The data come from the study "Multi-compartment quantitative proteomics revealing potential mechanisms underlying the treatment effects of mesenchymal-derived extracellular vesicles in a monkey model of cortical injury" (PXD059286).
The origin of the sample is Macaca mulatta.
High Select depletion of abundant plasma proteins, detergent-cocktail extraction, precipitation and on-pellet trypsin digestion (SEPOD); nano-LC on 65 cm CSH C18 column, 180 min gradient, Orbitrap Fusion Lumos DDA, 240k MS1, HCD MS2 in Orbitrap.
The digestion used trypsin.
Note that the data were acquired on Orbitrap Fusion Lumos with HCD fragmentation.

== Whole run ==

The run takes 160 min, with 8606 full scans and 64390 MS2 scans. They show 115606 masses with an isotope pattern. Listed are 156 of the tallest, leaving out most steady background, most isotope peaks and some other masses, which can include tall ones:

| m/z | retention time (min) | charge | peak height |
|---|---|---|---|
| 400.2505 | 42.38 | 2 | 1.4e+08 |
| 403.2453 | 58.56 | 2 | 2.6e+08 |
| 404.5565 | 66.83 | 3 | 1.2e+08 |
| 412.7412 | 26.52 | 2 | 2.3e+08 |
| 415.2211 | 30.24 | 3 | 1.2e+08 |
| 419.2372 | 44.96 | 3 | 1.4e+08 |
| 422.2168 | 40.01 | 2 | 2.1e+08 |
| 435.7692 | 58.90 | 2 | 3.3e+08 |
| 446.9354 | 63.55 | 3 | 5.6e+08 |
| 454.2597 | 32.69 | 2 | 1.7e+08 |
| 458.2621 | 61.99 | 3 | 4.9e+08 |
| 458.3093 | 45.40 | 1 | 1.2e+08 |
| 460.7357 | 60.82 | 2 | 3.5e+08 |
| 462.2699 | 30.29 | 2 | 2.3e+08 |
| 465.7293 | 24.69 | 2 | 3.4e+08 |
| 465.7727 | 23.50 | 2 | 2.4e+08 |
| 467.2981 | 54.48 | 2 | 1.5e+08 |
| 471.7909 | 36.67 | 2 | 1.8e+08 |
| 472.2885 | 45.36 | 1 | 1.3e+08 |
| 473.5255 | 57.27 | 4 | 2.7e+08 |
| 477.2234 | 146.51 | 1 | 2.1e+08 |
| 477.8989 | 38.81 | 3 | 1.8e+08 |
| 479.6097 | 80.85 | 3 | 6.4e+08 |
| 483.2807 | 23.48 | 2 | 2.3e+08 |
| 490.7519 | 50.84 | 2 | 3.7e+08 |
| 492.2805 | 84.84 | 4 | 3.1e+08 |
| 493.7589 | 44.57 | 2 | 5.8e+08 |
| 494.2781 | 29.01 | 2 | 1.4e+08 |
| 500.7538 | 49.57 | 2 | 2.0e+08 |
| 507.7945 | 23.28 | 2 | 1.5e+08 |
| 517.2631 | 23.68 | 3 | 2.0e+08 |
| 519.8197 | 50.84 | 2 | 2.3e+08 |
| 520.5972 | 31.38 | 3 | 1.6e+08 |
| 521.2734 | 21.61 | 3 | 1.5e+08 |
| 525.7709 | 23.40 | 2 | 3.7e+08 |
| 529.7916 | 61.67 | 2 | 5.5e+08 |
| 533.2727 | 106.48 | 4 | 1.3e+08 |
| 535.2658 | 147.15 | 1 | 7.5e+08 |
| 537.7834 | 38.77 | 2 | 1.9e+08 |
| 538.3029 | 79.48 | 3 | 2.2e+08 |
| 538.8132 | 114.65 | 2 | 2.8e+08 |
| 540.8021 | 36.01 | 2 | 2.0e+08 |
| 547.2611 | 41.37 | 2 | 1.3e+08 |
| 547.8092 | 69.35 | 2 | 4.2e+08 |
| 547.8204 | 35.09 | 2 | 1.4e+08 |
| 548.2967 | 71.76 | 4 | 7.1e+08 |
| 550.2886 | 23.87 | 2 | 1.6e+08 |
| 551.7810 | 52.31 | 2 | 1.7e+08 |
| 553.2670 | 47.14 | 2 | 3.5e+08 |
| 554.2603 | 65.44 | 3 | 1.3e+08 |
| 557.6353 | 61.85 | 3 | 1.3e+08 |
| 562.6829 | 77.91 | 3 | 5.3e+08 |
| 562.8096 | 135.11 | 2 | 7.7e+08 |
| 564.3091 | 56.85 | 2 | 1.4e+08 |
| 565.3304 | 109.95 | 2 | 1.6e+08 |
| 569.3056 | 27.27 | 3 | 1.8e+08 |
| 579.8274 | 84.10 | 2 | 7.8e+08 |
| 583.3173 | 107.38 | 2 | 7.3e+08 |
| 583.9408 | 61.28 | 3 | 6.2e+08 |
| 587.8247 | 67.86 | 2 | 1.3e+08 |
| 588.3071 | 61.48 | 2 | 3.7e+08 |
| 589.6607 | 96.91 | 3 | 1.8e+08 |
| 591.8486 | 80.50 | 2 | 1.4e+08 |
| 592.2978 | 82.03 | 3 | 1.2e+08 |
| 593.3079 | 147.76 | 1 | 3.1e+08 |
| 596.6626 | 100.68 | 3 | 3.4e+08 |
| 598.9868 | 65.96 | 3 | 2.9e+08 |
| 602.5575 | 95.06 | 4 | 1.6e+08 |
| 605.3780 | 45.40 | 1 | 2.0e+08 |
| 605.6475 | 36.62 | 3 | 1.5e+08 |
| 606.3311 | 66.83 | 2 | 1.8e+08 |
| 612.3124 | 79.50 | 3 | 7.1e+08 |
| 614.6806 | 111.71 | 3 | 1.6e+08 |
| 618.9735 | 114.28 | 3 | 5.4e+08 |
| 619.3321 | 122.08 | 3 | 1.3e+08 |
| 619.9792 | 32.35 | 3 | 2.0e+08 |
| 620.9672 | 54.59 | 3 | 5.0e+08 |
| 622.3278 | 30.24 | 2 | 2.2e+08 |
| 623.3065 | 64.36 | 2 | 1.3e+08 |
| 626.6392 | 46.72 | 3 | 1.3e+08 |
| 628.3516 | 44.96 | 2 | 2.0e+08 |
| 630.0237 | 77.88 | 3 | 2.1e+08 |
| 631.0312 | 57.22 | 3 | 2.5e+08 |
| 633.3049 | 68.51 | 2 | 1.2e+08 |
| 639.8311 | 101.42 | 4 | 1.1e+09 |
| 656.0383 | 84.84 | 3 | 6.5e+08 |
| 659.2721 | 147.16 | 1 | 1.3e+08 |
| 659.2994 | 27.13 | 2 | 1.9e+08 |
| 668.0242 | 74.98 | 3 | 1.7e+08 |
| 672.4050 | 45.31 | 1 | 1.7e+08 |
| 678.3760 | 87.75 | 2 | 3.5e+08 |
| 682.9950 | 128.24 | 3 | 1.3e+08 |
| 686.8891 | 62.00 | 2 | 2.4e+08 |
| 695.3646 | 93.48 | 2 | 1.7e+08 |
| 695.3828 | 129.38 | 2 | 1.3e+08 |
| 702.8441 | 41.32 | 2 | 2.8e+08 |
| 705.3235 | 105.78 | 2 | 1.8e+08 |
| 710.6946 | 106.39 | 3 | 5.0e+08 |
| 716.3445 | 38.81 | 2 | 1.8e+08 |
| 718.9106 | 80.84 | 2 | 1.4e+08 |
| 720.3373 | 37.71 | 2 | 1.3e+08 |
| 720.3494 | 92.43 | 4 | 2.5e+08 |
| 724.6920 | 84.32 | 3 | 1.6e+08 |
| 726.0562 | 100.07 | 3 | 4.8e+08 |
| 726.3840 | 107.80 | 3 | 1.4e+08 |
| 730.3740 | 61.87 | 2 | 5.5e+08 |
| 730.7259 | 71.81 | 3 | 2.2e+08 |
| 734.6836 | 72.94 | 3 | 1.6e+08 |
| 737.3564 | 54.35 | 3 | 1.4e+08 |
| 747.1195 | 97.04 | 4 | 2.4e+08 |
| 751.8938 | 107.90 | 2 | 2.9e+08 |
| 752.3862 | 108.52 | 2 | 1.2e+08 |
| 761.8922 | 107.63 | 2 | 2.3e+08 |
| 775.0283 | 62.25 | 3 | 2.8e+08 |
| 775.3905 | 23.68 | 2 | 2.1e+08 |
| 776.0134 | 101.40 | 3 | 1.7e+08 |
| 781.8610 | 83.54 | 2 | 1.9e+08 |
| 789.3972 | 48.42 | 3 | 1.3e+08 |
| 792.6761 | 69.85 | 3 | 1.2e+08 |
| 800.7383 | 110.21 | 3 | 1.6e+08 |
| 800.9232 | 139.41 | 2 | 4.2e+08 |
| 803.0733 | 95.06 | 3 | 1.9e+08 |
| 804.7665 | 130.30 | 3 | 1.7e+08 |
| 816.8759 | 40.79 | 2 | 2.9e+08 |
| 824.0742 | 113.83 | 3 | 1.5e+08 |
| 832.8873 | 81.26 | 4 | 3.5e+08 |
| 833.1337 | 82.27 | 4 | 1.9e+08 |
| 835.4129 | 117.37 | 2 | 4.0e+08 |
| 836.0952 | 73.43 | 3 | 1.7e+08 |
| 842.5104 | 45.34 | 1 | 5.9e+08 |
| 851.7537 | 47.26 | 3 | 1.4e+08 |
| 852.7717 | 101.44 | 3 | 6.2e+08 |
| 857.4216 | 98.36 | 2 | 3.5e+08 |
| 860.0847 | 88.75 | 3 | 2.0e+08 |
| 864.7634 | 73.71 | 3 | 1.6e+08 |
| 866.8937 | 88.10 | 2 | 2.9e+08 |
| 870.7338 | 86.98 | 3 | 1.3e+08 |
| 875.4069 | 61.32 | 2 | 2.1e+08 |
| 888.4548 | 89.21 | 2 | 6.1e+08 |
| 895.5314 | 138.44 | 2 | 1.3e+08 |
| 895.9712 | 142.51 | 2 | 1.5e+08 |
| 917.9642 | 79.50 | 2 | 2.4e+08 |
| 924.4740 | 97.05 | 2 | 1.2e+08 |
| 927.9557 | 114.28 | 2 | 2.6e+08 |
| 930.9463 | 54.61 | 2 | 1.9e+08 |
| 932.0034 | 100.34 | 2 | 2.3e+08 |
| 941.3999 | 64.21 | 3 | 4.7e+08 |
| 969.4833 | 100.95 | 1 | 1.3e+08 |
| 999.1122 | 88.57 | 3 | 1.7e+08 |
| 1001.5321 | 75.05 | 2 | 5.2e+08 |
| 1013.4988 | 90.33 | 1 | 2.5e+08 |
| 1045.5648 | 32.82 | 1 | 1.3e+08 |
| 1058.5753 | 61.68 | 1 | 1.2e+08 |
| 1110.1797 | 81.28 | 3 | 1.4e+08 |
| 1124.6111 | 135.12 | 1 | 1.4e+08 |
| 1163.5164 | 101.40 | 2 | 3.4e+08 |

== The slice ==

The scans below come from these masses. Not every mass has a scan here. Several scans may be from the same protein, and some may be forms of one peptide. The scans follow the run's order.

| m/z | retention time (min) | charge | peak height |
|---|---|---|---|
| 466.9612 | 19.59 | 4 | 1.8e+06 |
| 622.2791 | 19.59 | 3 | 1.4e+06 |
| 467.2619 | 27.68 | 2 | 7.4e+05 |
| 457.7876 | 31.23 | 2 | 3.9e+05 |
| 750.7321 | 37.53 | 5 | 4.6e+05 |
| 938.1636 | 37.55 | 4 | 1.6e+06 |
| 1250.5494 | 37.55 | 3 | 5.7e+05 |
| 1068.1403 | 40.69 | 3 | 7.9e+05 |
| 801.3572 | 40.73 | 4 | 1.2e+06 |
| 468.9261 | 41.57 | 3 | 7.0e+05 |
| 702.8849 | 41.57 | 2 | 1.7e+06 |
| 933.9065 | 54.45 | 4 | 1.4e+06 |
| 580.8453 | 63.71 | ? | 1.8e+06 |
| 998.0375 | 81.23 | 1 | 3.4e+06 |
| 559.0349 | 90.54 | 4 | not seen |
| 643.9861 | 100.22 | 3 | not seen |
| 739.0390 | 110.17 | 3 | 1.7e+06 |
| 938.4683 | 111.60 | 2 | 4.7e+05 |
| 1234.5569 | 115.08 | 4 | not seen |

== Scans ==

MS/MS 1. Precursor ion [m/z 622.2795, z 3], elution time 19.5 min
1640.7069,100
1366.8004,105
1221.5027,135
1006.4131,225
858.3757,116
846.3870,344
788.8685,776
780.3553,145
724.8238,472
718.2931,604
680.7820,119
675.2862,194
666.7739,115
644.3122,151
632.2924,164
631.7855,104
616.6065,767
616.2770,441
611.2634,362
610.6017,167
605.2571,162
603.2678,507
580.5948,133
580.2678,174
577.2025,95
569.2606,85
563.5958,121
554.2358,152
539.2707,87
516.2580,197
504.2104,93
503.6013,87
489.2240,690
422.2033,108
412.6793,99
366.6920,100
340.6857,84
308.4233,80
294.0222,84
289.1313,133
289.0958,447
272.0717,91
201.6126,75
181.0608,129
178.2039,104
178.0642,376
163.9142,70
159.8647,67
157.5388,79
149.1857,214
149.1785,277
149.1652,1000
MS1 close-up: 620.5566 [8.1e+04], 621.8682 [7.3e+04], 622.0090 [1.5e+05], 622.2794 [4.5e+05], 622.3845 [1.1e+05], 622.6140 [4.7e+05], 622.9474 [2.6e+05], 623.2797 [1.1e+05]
Fragment annotation:
272.0717  b2-NH3
289.0958  b2
289.1313  internal-C[+57.0215]K
489.2240  y4
516.2580  b4
554.2358  y9 2+
603.2678  y5
611.2634  y10 2+
616.2770  precursor-H2O 3+
616.6065  precursor-NH3 3+
631.7855  b10 2+
644.3122  b5
666.7739  y11-NH3 2+
675.2862  y11 2+
718.2931  y6
724.8238  y12 2+
780.3553  y13-NH3 2+
788.8685  y13 2+
846.3870  y7
1006.4131  y8
1221.5027  y10
ID: C[+57.0215]QKVQNTC[+57.0215]KDNPC[+57.0215]GR
Confidence in the match: near certain

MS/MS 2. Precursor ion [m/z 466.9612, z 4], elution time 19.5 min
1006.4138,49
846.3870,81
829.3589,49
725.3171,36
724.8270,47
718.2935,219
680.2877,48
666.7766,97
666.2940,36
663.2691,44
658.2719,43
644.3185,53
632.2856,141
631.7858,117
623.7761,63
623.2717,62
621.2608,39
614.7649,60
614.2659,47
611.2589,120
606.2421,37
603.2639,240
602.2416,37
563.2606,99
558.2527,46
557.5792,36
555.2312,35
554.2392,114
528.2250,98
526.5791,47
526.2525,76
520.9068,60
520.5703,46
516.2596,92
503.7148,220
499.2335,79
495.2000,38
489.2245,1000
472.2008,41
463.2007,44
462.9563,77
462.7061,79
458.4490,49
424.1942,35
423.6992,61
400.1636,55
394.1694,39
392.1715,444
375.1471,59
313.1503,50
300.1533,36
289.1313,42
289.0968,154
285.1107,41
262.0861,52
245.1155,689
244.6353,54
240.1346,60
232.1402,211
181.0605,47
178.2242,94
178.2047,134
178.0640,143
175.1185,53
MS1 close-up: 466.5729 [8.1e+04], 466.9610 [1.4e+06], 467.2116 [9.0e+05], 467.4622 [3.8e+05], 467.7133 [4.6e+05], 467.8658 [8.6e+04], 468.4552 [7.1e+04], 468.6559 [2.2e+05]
Same neutral mass as scan 1, in a different charge state and at about the same time. Recurring here: scan 1's y4, y5, y6, y7, y8, y9 2+, y10 2+ and y12 2+.
Fragment annotation:
175.1185  y1
232.1402  y2
245.1155  y4 2+
262.0861  internal-TC[+57.0215]
289.0968  b2
289.1313  internal-C[+57.0215]K
375.1471  y3-NH3
392.1715  y3
400.1636  b3-NH3
423.6992  y7 2+
462.7061  precursor-NH3 4+
462.9563  precursor-NH3 4+ isotope
472.2008  y4-NH3
489.2245  y4
495.2000  y8-NH3 2+
499.2335  b4-NH3
503.7148  y8 2+
516.2596  b4
526.2525  y13 3+
554.2392  y9 2+
603.2639  y5
611.2589  y10 2+
623.2717  b10-NH3 2+
623.7761  b10-NH3 2+ isotope
631.7858  b10 2+
632.2856  b10 2+ isotope
644.3185  b5
666.7766  y11-NH3 2+
680.2877  b11-NH3 2+
718.2935  y6
724.8270  y12 2+
829.3589  y7-NH3
846.3870  y7
1006.4138  y8
ID: C[+57.0215]QKVQNTC[+57.0215]KDNPC[+57.0215]GR
Confidence in the match: near certain

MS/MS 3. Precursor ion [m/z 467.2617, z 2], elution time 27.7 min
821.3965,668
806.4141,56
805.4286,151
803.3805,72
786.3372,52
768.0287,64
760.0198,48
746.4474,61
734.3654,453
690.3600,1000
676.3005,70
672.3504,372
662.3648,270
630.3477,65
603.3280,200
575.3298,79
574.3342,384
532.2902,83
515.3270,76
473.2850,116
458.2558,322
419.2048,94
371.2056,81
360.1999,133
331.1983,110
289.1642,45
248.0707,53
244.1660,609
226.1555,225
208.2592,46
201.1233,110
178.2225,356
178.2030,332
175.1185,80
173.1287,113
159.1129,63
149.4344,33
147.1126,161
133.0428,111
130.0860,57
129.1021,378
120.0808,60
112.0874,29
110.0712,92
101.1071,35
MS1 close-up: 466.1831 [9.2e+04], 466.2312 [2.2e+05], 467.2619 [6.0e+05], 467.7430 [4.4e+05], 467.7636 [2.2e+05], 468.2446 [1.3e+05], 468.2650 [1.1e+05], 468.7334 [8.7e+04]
Fragment annotation:
101.1071  immonium K
112.0874  immonium R-NH3
120.0808  immonium F
129.1021  y1-H2O
130.0860  y1-NH3
147.1126  y1
226.1555  y2-H2O
244.1660  y2
331.1983  y3
419.2048  b3
458.2558  precursor-H2O 2+
532.2902  b4
575.3298  a5
603.3280  b5
630.3477  y6
662.3648  a6
672.3504  b6-H2O
690.3600  b6
ID: FRDIASPK
Confidence in the match: near certain

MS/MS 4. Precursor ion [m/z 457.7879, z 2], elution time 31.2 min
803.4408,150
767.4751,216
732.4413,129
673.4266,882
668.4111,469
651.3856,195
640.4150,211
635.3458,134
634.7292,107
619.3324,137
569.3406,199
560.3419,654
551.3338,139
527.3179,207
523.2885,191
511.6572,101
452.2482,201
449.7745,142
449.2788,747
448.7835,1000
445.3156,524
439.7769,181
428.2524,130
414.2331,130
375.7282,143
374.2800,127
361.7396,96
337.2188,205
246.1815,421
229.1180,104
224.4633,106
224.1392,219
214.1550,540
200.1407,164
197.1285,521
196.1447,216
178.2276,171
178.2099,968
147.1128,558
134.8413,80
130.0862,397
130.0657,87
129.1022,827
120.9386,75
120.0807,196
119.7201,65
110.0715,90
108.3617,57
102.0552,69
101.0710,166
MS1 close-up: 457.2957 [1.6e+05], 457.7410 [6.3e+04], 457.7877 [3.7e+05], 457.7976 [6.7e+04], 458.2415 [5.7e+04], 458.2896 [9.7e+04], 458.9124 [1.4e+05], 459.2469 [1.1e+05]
Fragment annotation:
101.0710  a1
129.1022  y1-H2O
130.0862  y1-NH3
147.1128  y1
200.1407  internal-AK
214.1550  a2
224.1392  b2-H2O
229.1180  internal-LD
246.1815  y2
337.2188  y6 2+
374.2800  y3
375.7282  b7-H2O 2+
414.2331  internal-DAKV
428.2524  internal-LDAK
445.3156  y4
448.7835  precursor-H2O 2+
449.2788  precursor-NH3 2+
452.2482  b4-H2O
523.2885  b5-H2O
560.3419  y5
651.3856  b6-H2O
673.4266  y6
ID: QLLDAKVK
Confidence in the match: near certain

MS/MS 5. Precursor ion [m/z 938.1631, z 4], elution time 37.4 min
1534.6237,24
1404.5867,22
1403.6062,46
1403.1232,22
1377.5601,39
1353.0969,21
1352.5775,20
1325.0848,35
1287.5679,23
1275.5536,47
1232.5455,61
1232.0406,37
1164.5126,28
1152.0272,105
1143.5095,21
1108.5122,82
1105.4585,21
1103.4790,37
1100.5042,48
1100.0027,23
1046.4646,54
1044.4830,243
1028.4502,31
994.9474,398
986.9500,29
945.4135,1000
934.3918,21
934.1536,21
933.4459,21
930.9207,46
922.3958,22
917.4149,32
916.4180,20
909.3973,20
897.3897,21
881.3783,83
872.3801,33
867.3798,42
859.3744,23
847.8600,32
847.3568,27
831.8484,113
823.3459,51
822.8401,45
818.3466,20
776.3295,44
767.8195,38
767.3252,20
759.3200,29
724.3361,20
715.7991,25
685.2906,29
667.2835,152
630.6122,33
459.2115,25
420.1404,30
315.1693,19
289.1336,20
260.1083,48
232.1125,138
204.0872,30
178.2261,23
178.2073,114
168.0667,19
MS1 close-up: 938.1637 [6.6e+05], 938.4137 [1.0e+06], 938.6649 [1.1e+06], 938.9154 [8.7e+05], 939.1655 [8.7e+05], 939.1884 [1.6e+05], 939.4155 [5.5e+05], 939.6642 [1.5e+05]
Fragment annotation:
232.1125  a2
260.1083  b2
289.1336  internal-C[+57.0215]K
315.1693  internal-SQV
420.1404  b3
630.6122  y16 3+
667.2835  y6
685.2906  b5
715.7991  b12-NH3 2+
767.3252  y13 2+
767.8195  b13 2+
822.8401  b14-H2O 2+
823.3459  b14-NH3 2+
831.8484  b14 2+
847.3568  y14 2+
847.8600  y14 2+ isotope
872.3801  b15-H2O 2+
881.3783  b15 2+
909.3973  y8
917.4149  a7
922.3958  b16-NH3 2+
930.9207  b16 2+
945.4135  b7
994.9474  y17 2+
1028.4502  b26 3+
1044.4830  y18 2+
1046.4646  b8
1100.0027  b19-H2O 2+
1100.5042  b19-H2O 2+ isotope
1103.4790  b9
1108.5122  y19 2+
1143.5095  y20-NH3 2+
1152.0272  y20 2+
1232.0406  y21 2+
1232.5455  y21 2+ isotope
1275.5536  y22 2+
1287.5679  b11
1352.5775  y24 2+
1377.5601  y12
1403.1232  y25 2+
1534.6237  b13
ID: C[+57.0215]VC[+57.0215]KHPYTGPSC[+57.0215]SQVVPVC[+57.0215]RPNPC[+57.0215]QNSGTC[+57.0215]SR
Confidence in the match: near certain

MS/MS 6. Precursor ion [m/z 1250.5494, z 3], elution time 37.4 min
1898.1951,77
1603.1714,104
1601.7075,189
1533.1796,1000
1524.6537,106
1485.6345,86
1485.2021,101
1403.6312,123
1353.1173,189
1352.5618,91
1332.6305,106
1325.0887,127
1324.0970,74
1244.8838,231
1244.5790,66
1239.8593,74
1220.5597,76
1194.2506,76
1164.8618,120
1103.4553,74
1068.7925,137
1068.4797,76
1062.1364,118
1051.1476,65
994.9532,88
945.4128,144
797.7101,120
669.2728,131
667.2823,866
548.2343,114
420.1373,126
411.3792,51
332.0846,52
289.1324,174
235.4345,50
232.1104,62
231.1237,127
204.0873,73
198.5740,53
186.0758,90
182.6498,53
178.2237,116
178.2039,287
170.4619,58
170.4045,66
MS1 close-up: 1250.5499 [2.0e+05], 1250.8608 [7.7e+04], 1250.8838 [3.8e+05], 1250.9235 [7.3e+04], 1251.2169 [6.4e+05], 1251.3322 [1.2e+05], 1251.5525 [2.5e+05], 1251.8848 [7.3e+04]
The same neutral mass as scan 5, in a different charge state and at about the same time. Recurring here: scan 5's b3, b7, y6 and y17 2+.
Fragment annotation:
232.1104  a2
289.1324  internal-C[+57.0215]K
420.1373  b3
548.2343  b4
667.2823  y6
945.4128  b7
994.9532  y17 2+
1244.8838  precursor-NH3 3+
1324.0970  y23 2+
1524.6537  y27-NH3 2+
1533.1796  y27 2+
1601.7075  y28 2+
ID: C[+57.0215]VC[+57.0215]KHPYTGPSC[+57.0215]SQVVPVC[+57.0215]RPNPC[+57.0215]QNSGTC[+57.0215]SR
Confidence in the match: toss-up

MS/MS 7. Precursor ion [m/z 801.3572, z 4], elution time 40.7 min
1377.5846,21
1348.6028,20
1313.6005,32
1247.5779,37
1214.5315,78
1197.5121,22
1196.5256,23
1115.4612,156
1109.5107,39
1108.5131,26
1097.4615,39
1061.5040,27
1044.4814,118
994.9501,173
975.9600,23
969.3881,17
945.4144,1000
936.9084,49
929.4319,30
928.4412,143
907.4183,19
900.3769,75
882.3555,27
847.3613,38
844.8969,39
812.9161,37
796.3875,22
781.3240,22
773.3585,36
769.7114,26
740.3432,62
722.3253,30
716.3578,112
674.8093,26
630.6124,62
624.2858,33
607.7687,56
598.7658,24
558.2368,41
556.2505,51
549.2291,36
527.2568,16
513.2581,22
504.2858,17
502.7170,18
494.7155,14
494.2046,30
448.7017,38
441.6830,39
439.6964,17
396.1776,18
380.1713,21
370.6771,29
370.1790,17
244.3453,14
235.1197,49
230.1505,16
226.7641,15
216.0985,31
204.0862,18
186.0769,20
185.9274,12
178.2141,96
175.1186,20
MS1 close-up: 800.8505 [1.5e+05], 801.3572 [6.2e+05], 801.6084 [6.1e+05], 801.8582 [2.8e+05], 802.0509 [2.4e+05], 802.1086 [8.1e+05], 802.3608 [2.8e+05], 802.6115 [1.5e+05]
Compared with scan 5, this peptide measures about 547.22 Da lighter. Shared peaks include that scan's y14 2+, y16 3+, y17 2+, y18 2+ and y19 2+. Moved by the same mass, divided by the ion's charge: that scan's b9 to 556.2505 (b5 here), b11 to 740.3432 (b7 here), b13 2+ to 494.2046 (b9 2+ here), b14 2+ to 558.2368 (b10 2+ here), b15 2+ to 607.7687 (b11 2+ here).
Fragment annotation:
175.1186  y1
216.0985  internal-SQ
235.1197  b2
370.6771  b7 2+
380.1713  b3-H2O
441.6830  b8-H2O 2+
494.2046  b9 2+
513.2581  internal-PVC[+57.0215]R
549.2291  b10-H2O 2+
556.2505  b5
558.2368  b10 2+
598.7658  b11-H2O 2+
607.7687  b11 2+
630.6124  y16 3+
722.3253  b7-H2O
740.3432  b7
781.3240  y7
847.3613  y14 2+
882.3555  b8-H2O
900.3769  b8
936.9084  y16-NH3 2+
945.4144  y16 2+
969.3881  b9-H2O
994.9501  y17 2+
1044.4814  y18 2+
1097.4615  b10-H2O
1108.5131  y19 2+
1115.4612  b10
1196.5256  b11-H2O
1197.5121  b11-NH3
1214.5315  b11
1313.6005  b12
ID: HPYTGPSC[+57.0215]SQVVPVC[+57.0215]RPNPC[+57.0215]QNSGTC[+57.0215]SR
Confidence in the match: very likely

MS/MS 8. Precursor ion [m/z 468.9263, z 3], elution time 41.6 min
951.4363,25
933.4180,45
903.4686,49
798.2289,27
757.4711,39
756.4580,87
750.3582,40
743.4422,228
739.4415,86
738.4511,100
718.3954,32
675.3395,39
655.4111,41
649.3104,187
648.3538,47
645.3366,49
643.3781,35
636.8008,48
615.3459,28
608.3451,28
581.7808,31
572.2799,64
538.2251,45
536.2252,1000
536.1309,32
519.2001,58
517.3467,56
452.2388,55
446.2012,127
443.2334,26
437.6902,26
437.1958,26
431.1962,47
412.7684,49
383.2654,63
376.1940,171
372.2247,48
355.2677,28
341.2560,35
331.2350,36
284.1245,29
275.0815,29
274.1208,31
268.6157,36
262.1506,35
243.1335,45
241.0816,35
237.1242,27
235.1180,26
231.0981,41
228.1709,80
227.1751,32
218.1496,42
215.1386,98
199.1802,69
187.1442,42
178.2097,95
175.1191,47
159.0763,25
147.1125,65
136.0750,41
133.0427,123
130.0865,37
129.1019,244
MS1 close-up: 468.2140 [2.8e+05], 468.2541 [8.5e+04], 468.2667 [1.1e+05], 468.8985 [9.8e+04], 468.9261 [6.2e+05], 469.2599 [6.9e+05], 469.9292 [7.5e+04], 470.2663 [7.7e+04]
Fragment annotation:
133.0427  immonium C(cam)
175.1191  y1
187.1442  internal-TL-CO
199.1802  internal-LI-CO
215.1386  internal-TL
227.1751  internal-LI
228.1709  b2
262.1506  y2
268.6157  y4 2+
274.1208  internal-LC[+57.0215]
275.0815  internal-C[+57.0215]N
341.2560  b3
355.2677  internal-KLI
376.1940  y3
519.2001  y4-NH3
536.2252  y4
649.3104  y5
655.4111  b6
738.4511  b7-H2O
739.4415  b7-NH3
750.3582  y6
756.4580  b7
933.4180  y8-H2O
951.4363  y8
ID: VKLISNTLC[+57.0215]NSR
Confidence in the match: near certain

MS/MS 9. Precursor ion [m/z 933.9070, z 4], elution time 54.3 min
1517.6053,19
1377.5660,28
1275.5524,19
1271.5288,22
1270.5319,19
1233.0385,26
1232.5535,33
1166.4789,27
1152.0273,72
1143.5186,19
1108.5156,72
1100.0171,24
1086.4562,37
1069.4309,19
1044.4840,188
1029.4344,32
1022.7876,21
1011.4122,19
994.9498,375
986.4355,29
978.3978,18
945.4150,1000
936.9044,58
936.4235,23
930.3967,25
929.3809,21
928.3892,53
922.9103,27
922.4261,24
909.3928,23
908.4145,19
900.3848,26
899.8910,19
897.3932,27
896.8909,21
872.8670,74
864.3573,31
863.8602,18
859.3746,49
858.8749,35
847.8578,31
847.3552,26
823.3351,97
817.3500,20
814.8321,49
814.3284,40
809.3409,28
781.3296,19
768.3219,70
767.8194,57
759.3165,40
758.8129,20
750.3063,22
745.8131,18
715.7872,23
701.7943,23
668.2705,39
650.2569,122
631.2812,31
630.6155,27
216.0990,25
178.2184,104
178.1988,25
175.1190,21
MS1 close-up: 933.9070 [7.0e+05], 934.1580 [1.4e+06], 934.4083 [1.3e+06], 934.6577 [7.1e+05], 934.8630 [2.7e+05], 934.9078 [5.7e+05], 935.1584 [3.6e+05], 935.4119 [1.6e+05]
Compared with scan 5, the neutral mass is about 17.02 Da lighter. Shared peaks include that scan's y12, y14 2+, y16 3+, y17 2+, y18 2+, y19 2+, y20 2+ and y22 2+. Shifted by that mass: scan 5's b5 to 668.2705, b7 to 928.3892, b8 to 1029.4344, b9 to 1086.4562, b11 to 1270.5319.
Fragment annotation:
175.1190  y1
216.0990  internal-SQ
630.6155  y16 3+
650.2569  b5-H2O
668.2705  b5
715.7872  b12 2+
750.3063  b13-H2O 2+
758.8129  y13-NH3 2+
759.3165  b13 2+
781.3296  y7
814.3284  b14-H2O 2+
814.8321  b14-NH3 2+
823.3351  b14 2+
847.3552  y14 2+
847.8578  y14 2+ isotope
863.8602  b15-H2O 2+
864.3573  b15-NH3 2+
872.8670  b15 2+
896.8909  y15 2+
897.3932  y15 2+ isotope
900.3848  a7
909.3928  y8
928.3892  b7
936.4235  y16-H2O 2+
936.9044  y16-NH3 2+
945.4150  y16 2+
986.4355  y17-NH3 2+
994.9498  y17 2+
1011.4122  b8-H2O
1022.7876  b26 3+
1029.4344  b8
1044.4840  y18 2+
1069.4309  y9
1086.4562  b9
1100.0171  y19-NH3 2+
1108.5156  y19 2+
1143.5186  y20-NH3 2+
1152.0273  y20 2+
1166.4789  y10
1270.5319  b11
1271.5288  b11 isotope
1275.5524  y22 2+
1377.5660  y12
1517.6053  b13
ID: C[+39.9949]VC[+57.0215]KHPYTGPSC[+57.0215]SQVVPVC[+57.0215]RPNPC[+57.0215]QNSGTC[+57.0215]SR
Confidence in the match: likely

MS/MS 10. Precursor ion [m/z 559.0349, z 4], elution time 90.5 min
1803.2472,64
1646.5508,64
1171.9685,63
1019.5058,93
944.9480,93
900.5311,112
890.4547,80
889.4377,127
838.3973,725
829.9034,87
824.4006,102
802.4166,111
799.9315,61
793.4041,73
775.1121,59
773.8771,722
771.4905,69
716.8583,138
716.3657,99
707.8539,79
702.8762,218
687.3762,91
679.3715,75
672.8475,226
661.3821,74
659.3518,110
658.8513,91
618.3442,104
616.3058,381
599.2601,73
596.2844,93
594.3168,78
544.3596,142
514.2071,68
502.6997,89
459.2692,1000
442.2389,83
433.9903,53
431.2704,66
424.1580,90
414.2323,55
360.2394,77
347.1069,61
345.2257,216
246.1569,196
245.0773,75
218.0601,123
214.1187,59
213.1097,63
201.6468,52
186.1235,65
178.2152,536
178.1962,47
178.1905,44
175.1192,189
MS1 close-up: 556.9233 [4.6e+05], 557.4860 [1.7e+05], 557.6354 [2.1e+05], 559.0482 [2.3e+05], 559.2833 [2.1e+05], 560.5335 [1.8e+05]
Fragment annotation:
175.1192  y1
186.1235  internal-VN-CO
214.1187  internal-VN
245.0773  internal-ED
246.1569  y2
345.2257  y3
442.2389  y4-NH3
459.2692  y4
616.3058  b9 2+
672.8475  b10 2+
687.3762  y6
707.8539  b11-NH3 2+
716.3657  b11 2+
773.8771  b12 2+
802.4166  y7
838.3973  b13 2+
889.4377  y8
944.9480  b15 2+
ID: FRNNRWEDILSDEVNVAR
Confidence in the match: near certain

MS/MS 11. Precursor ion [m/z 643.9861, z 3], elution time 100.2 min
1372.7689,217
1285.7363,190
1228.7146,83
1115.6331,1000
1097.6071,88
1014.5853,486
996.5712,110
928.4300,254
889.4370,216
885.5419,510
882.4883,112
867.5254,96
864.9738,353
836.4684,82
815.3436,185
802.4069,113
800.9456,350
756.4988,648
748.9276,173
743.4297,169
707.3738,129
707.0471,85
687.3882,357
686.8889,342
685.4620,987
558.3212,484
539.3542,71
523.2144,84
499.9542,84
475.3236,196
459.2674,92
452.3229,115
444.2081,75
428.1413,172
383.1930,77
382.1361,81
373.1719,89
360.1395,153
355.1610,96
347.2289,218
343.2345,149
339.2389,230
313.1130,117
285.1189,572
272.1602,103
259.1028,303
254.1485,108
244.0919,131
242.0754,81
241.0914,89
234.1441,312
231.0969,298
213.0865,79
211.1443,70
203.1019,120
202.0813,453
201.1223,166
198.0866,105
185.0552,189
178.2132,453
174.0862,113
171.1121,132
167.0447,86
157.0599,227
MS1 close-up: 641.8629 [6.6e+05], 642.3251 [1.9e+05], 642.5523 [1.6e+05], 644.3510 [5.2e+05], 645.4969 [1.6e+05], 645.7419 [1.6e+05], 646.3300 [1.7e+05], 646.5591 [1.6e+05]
Compared with scan 10, this peptide measures about 303.17 Da lighter. Recurring here: that scan's y4, y7 and y8.
Fragment annotation:
459.2674  y4
802.4069  y7
815.3436  b6
889.4370  y8
928.4300  b7
1097.6071  y10-H2O
ID: NNRWEDILSDEVNVAR
Confidence in the match: very likely

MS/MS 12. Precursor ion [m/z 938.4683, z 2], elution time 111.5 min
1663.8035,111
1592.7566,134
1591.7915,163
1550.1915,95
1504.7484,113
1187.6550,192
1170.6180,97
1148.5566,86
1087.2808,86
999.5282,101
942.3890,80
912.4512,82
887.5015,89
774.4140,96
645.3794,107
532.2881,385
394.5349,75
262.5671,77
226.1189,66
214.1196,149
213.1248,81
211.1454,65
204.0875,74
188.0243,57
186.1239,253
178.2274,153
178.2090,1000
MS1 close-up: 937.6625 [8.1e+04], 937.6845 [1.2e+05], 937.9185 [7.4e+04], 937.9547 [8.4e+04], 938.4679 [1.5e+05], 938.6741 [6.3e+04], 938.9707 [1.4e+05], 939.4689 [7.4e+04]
Fragment annotation:
186.1239  a2
211.1454  internal-IP
214.1196  b2
532.2881  y4
645.3794  y5
774.4140  y6
887.5015  y7
1170.6180  y10-NH3
1187.6550  y10
1504.7484  y13
1591.7915  y14
ID: NVASGEMNSVLEIPYPR
Confidence in the match: near certain

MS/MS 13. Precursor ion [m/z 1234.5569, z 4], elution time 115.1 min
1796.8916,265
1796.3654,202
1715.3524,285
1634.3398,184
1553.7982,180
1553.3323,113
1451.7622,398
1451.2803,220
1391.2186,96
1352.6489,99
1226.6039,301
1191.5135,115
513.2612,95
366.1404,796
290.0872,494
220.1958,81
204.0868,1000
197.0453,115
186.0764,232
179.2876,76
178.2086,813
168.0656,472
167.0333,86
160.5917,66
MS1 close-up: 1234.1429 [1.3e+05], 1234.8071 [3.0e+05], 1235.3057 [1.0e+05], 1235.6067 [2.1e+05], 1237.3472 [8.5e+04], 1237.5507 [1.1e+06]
Fragment annotation: no ion series assigned
ID: none found

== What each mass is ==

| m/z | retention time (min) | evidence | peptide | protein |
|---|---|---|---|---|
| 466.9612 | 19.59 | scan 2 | C[+57.0215]QKVQNTC[+57.0215]KDNPC[+57.0215]GR | HABP2 |
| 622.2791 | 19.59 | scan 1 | C[+57.0215]QKVQNTC[+57.0215]KDNPC[+57.0215]GR | HABP2 |
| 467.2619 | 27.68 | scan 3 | FRDIASPK | CRTAC1 |
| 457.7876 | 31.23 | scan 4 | QLLDAKVK | HABP2 |
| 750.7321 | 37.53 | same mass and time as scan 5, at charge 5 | C[+57.0215]VC[+57.0215]KHPYTGPSC[+57.0215]SQVVPVC[+57.0215]RPNPC[+57.0215]QNSGTC[+57.0215]SR | HABP2 |
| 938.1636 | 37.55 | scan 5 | C[+57.0215]VC[+57.0215]KHPYTGPSC[+57.0215]SQVVPVC[+57.0215]RPNPC[+57.0215]QNSGTC[+57.0215]SR | HABP2 |
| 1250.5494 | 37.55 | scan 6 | C[+57.0215]VC[+57.0215]KHPYTGPSC[+57.0215]SQVVPVC[+57.0215]RPNPC[+57.0215]QNSGTC[+57.0215]SR (uncertain) | HABP2, if the peptide is right |
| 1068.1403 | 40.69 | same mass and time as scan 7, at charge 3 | HPYTGPSC[+57.0215]SQVVPVC[+57.0215]RPNPC[+57.0215]QNSGTC[+57.0215]SR | HABP2 |
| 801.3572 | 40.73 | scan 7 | HPYTGPSC[+57.0215]SQVVPVC[+57.0215]RPNPC[+57.0215]QNSGTC[+57.0215]SR | HABP2 |
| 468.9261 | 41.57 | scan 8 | VKLISNTLC[+57.0215]NSR | HABP2 |
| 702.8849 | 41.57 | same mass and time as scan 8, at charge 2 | VKLISNTLC[+57.0215]NSR | HABP2 |
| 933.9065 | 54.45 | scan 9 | C[+39.9949]VC[+57.0215]KHPYTGPSC[+57.0215]SQVVPVC[+57.0215]RPNPC[+57.0215]QNSGTC[+57.0215]SR (uncertain) | HABP2, if the peptide is right |
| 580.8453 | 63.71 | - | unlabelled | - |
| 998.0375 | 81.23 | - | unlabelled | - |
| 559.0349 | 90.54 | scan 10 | FRNNRWEDILSDEVNVAR | CRTAC1 |
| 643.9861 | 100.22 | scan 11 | NNRWEDILSDEVNVAR | CRTAC1 |
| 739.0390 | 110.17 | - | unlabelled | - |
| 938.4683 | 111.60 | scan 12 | NVASGEMNSVLEIPYPR | CRTAC1 |
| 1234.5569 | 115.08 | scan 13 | unlabelled | - |

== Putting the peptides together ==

- Scans 1, 2, 4, 5, 7 and 8: 5 peptides of Factor VII-activating protease (HABP2, F7DAC5). These scans cover residues 108-122, 136-167 and 463-480 of its 560 residues. Scans 6 and 9 may belong here too.
- Scans 3, 10, 11 and 12: 4 peptides of Cartilage acidic protein 1 (CRTAC1, F7F2K5). These scans cover residues 150-167, 329-336 and 514-530 of its 659 residues.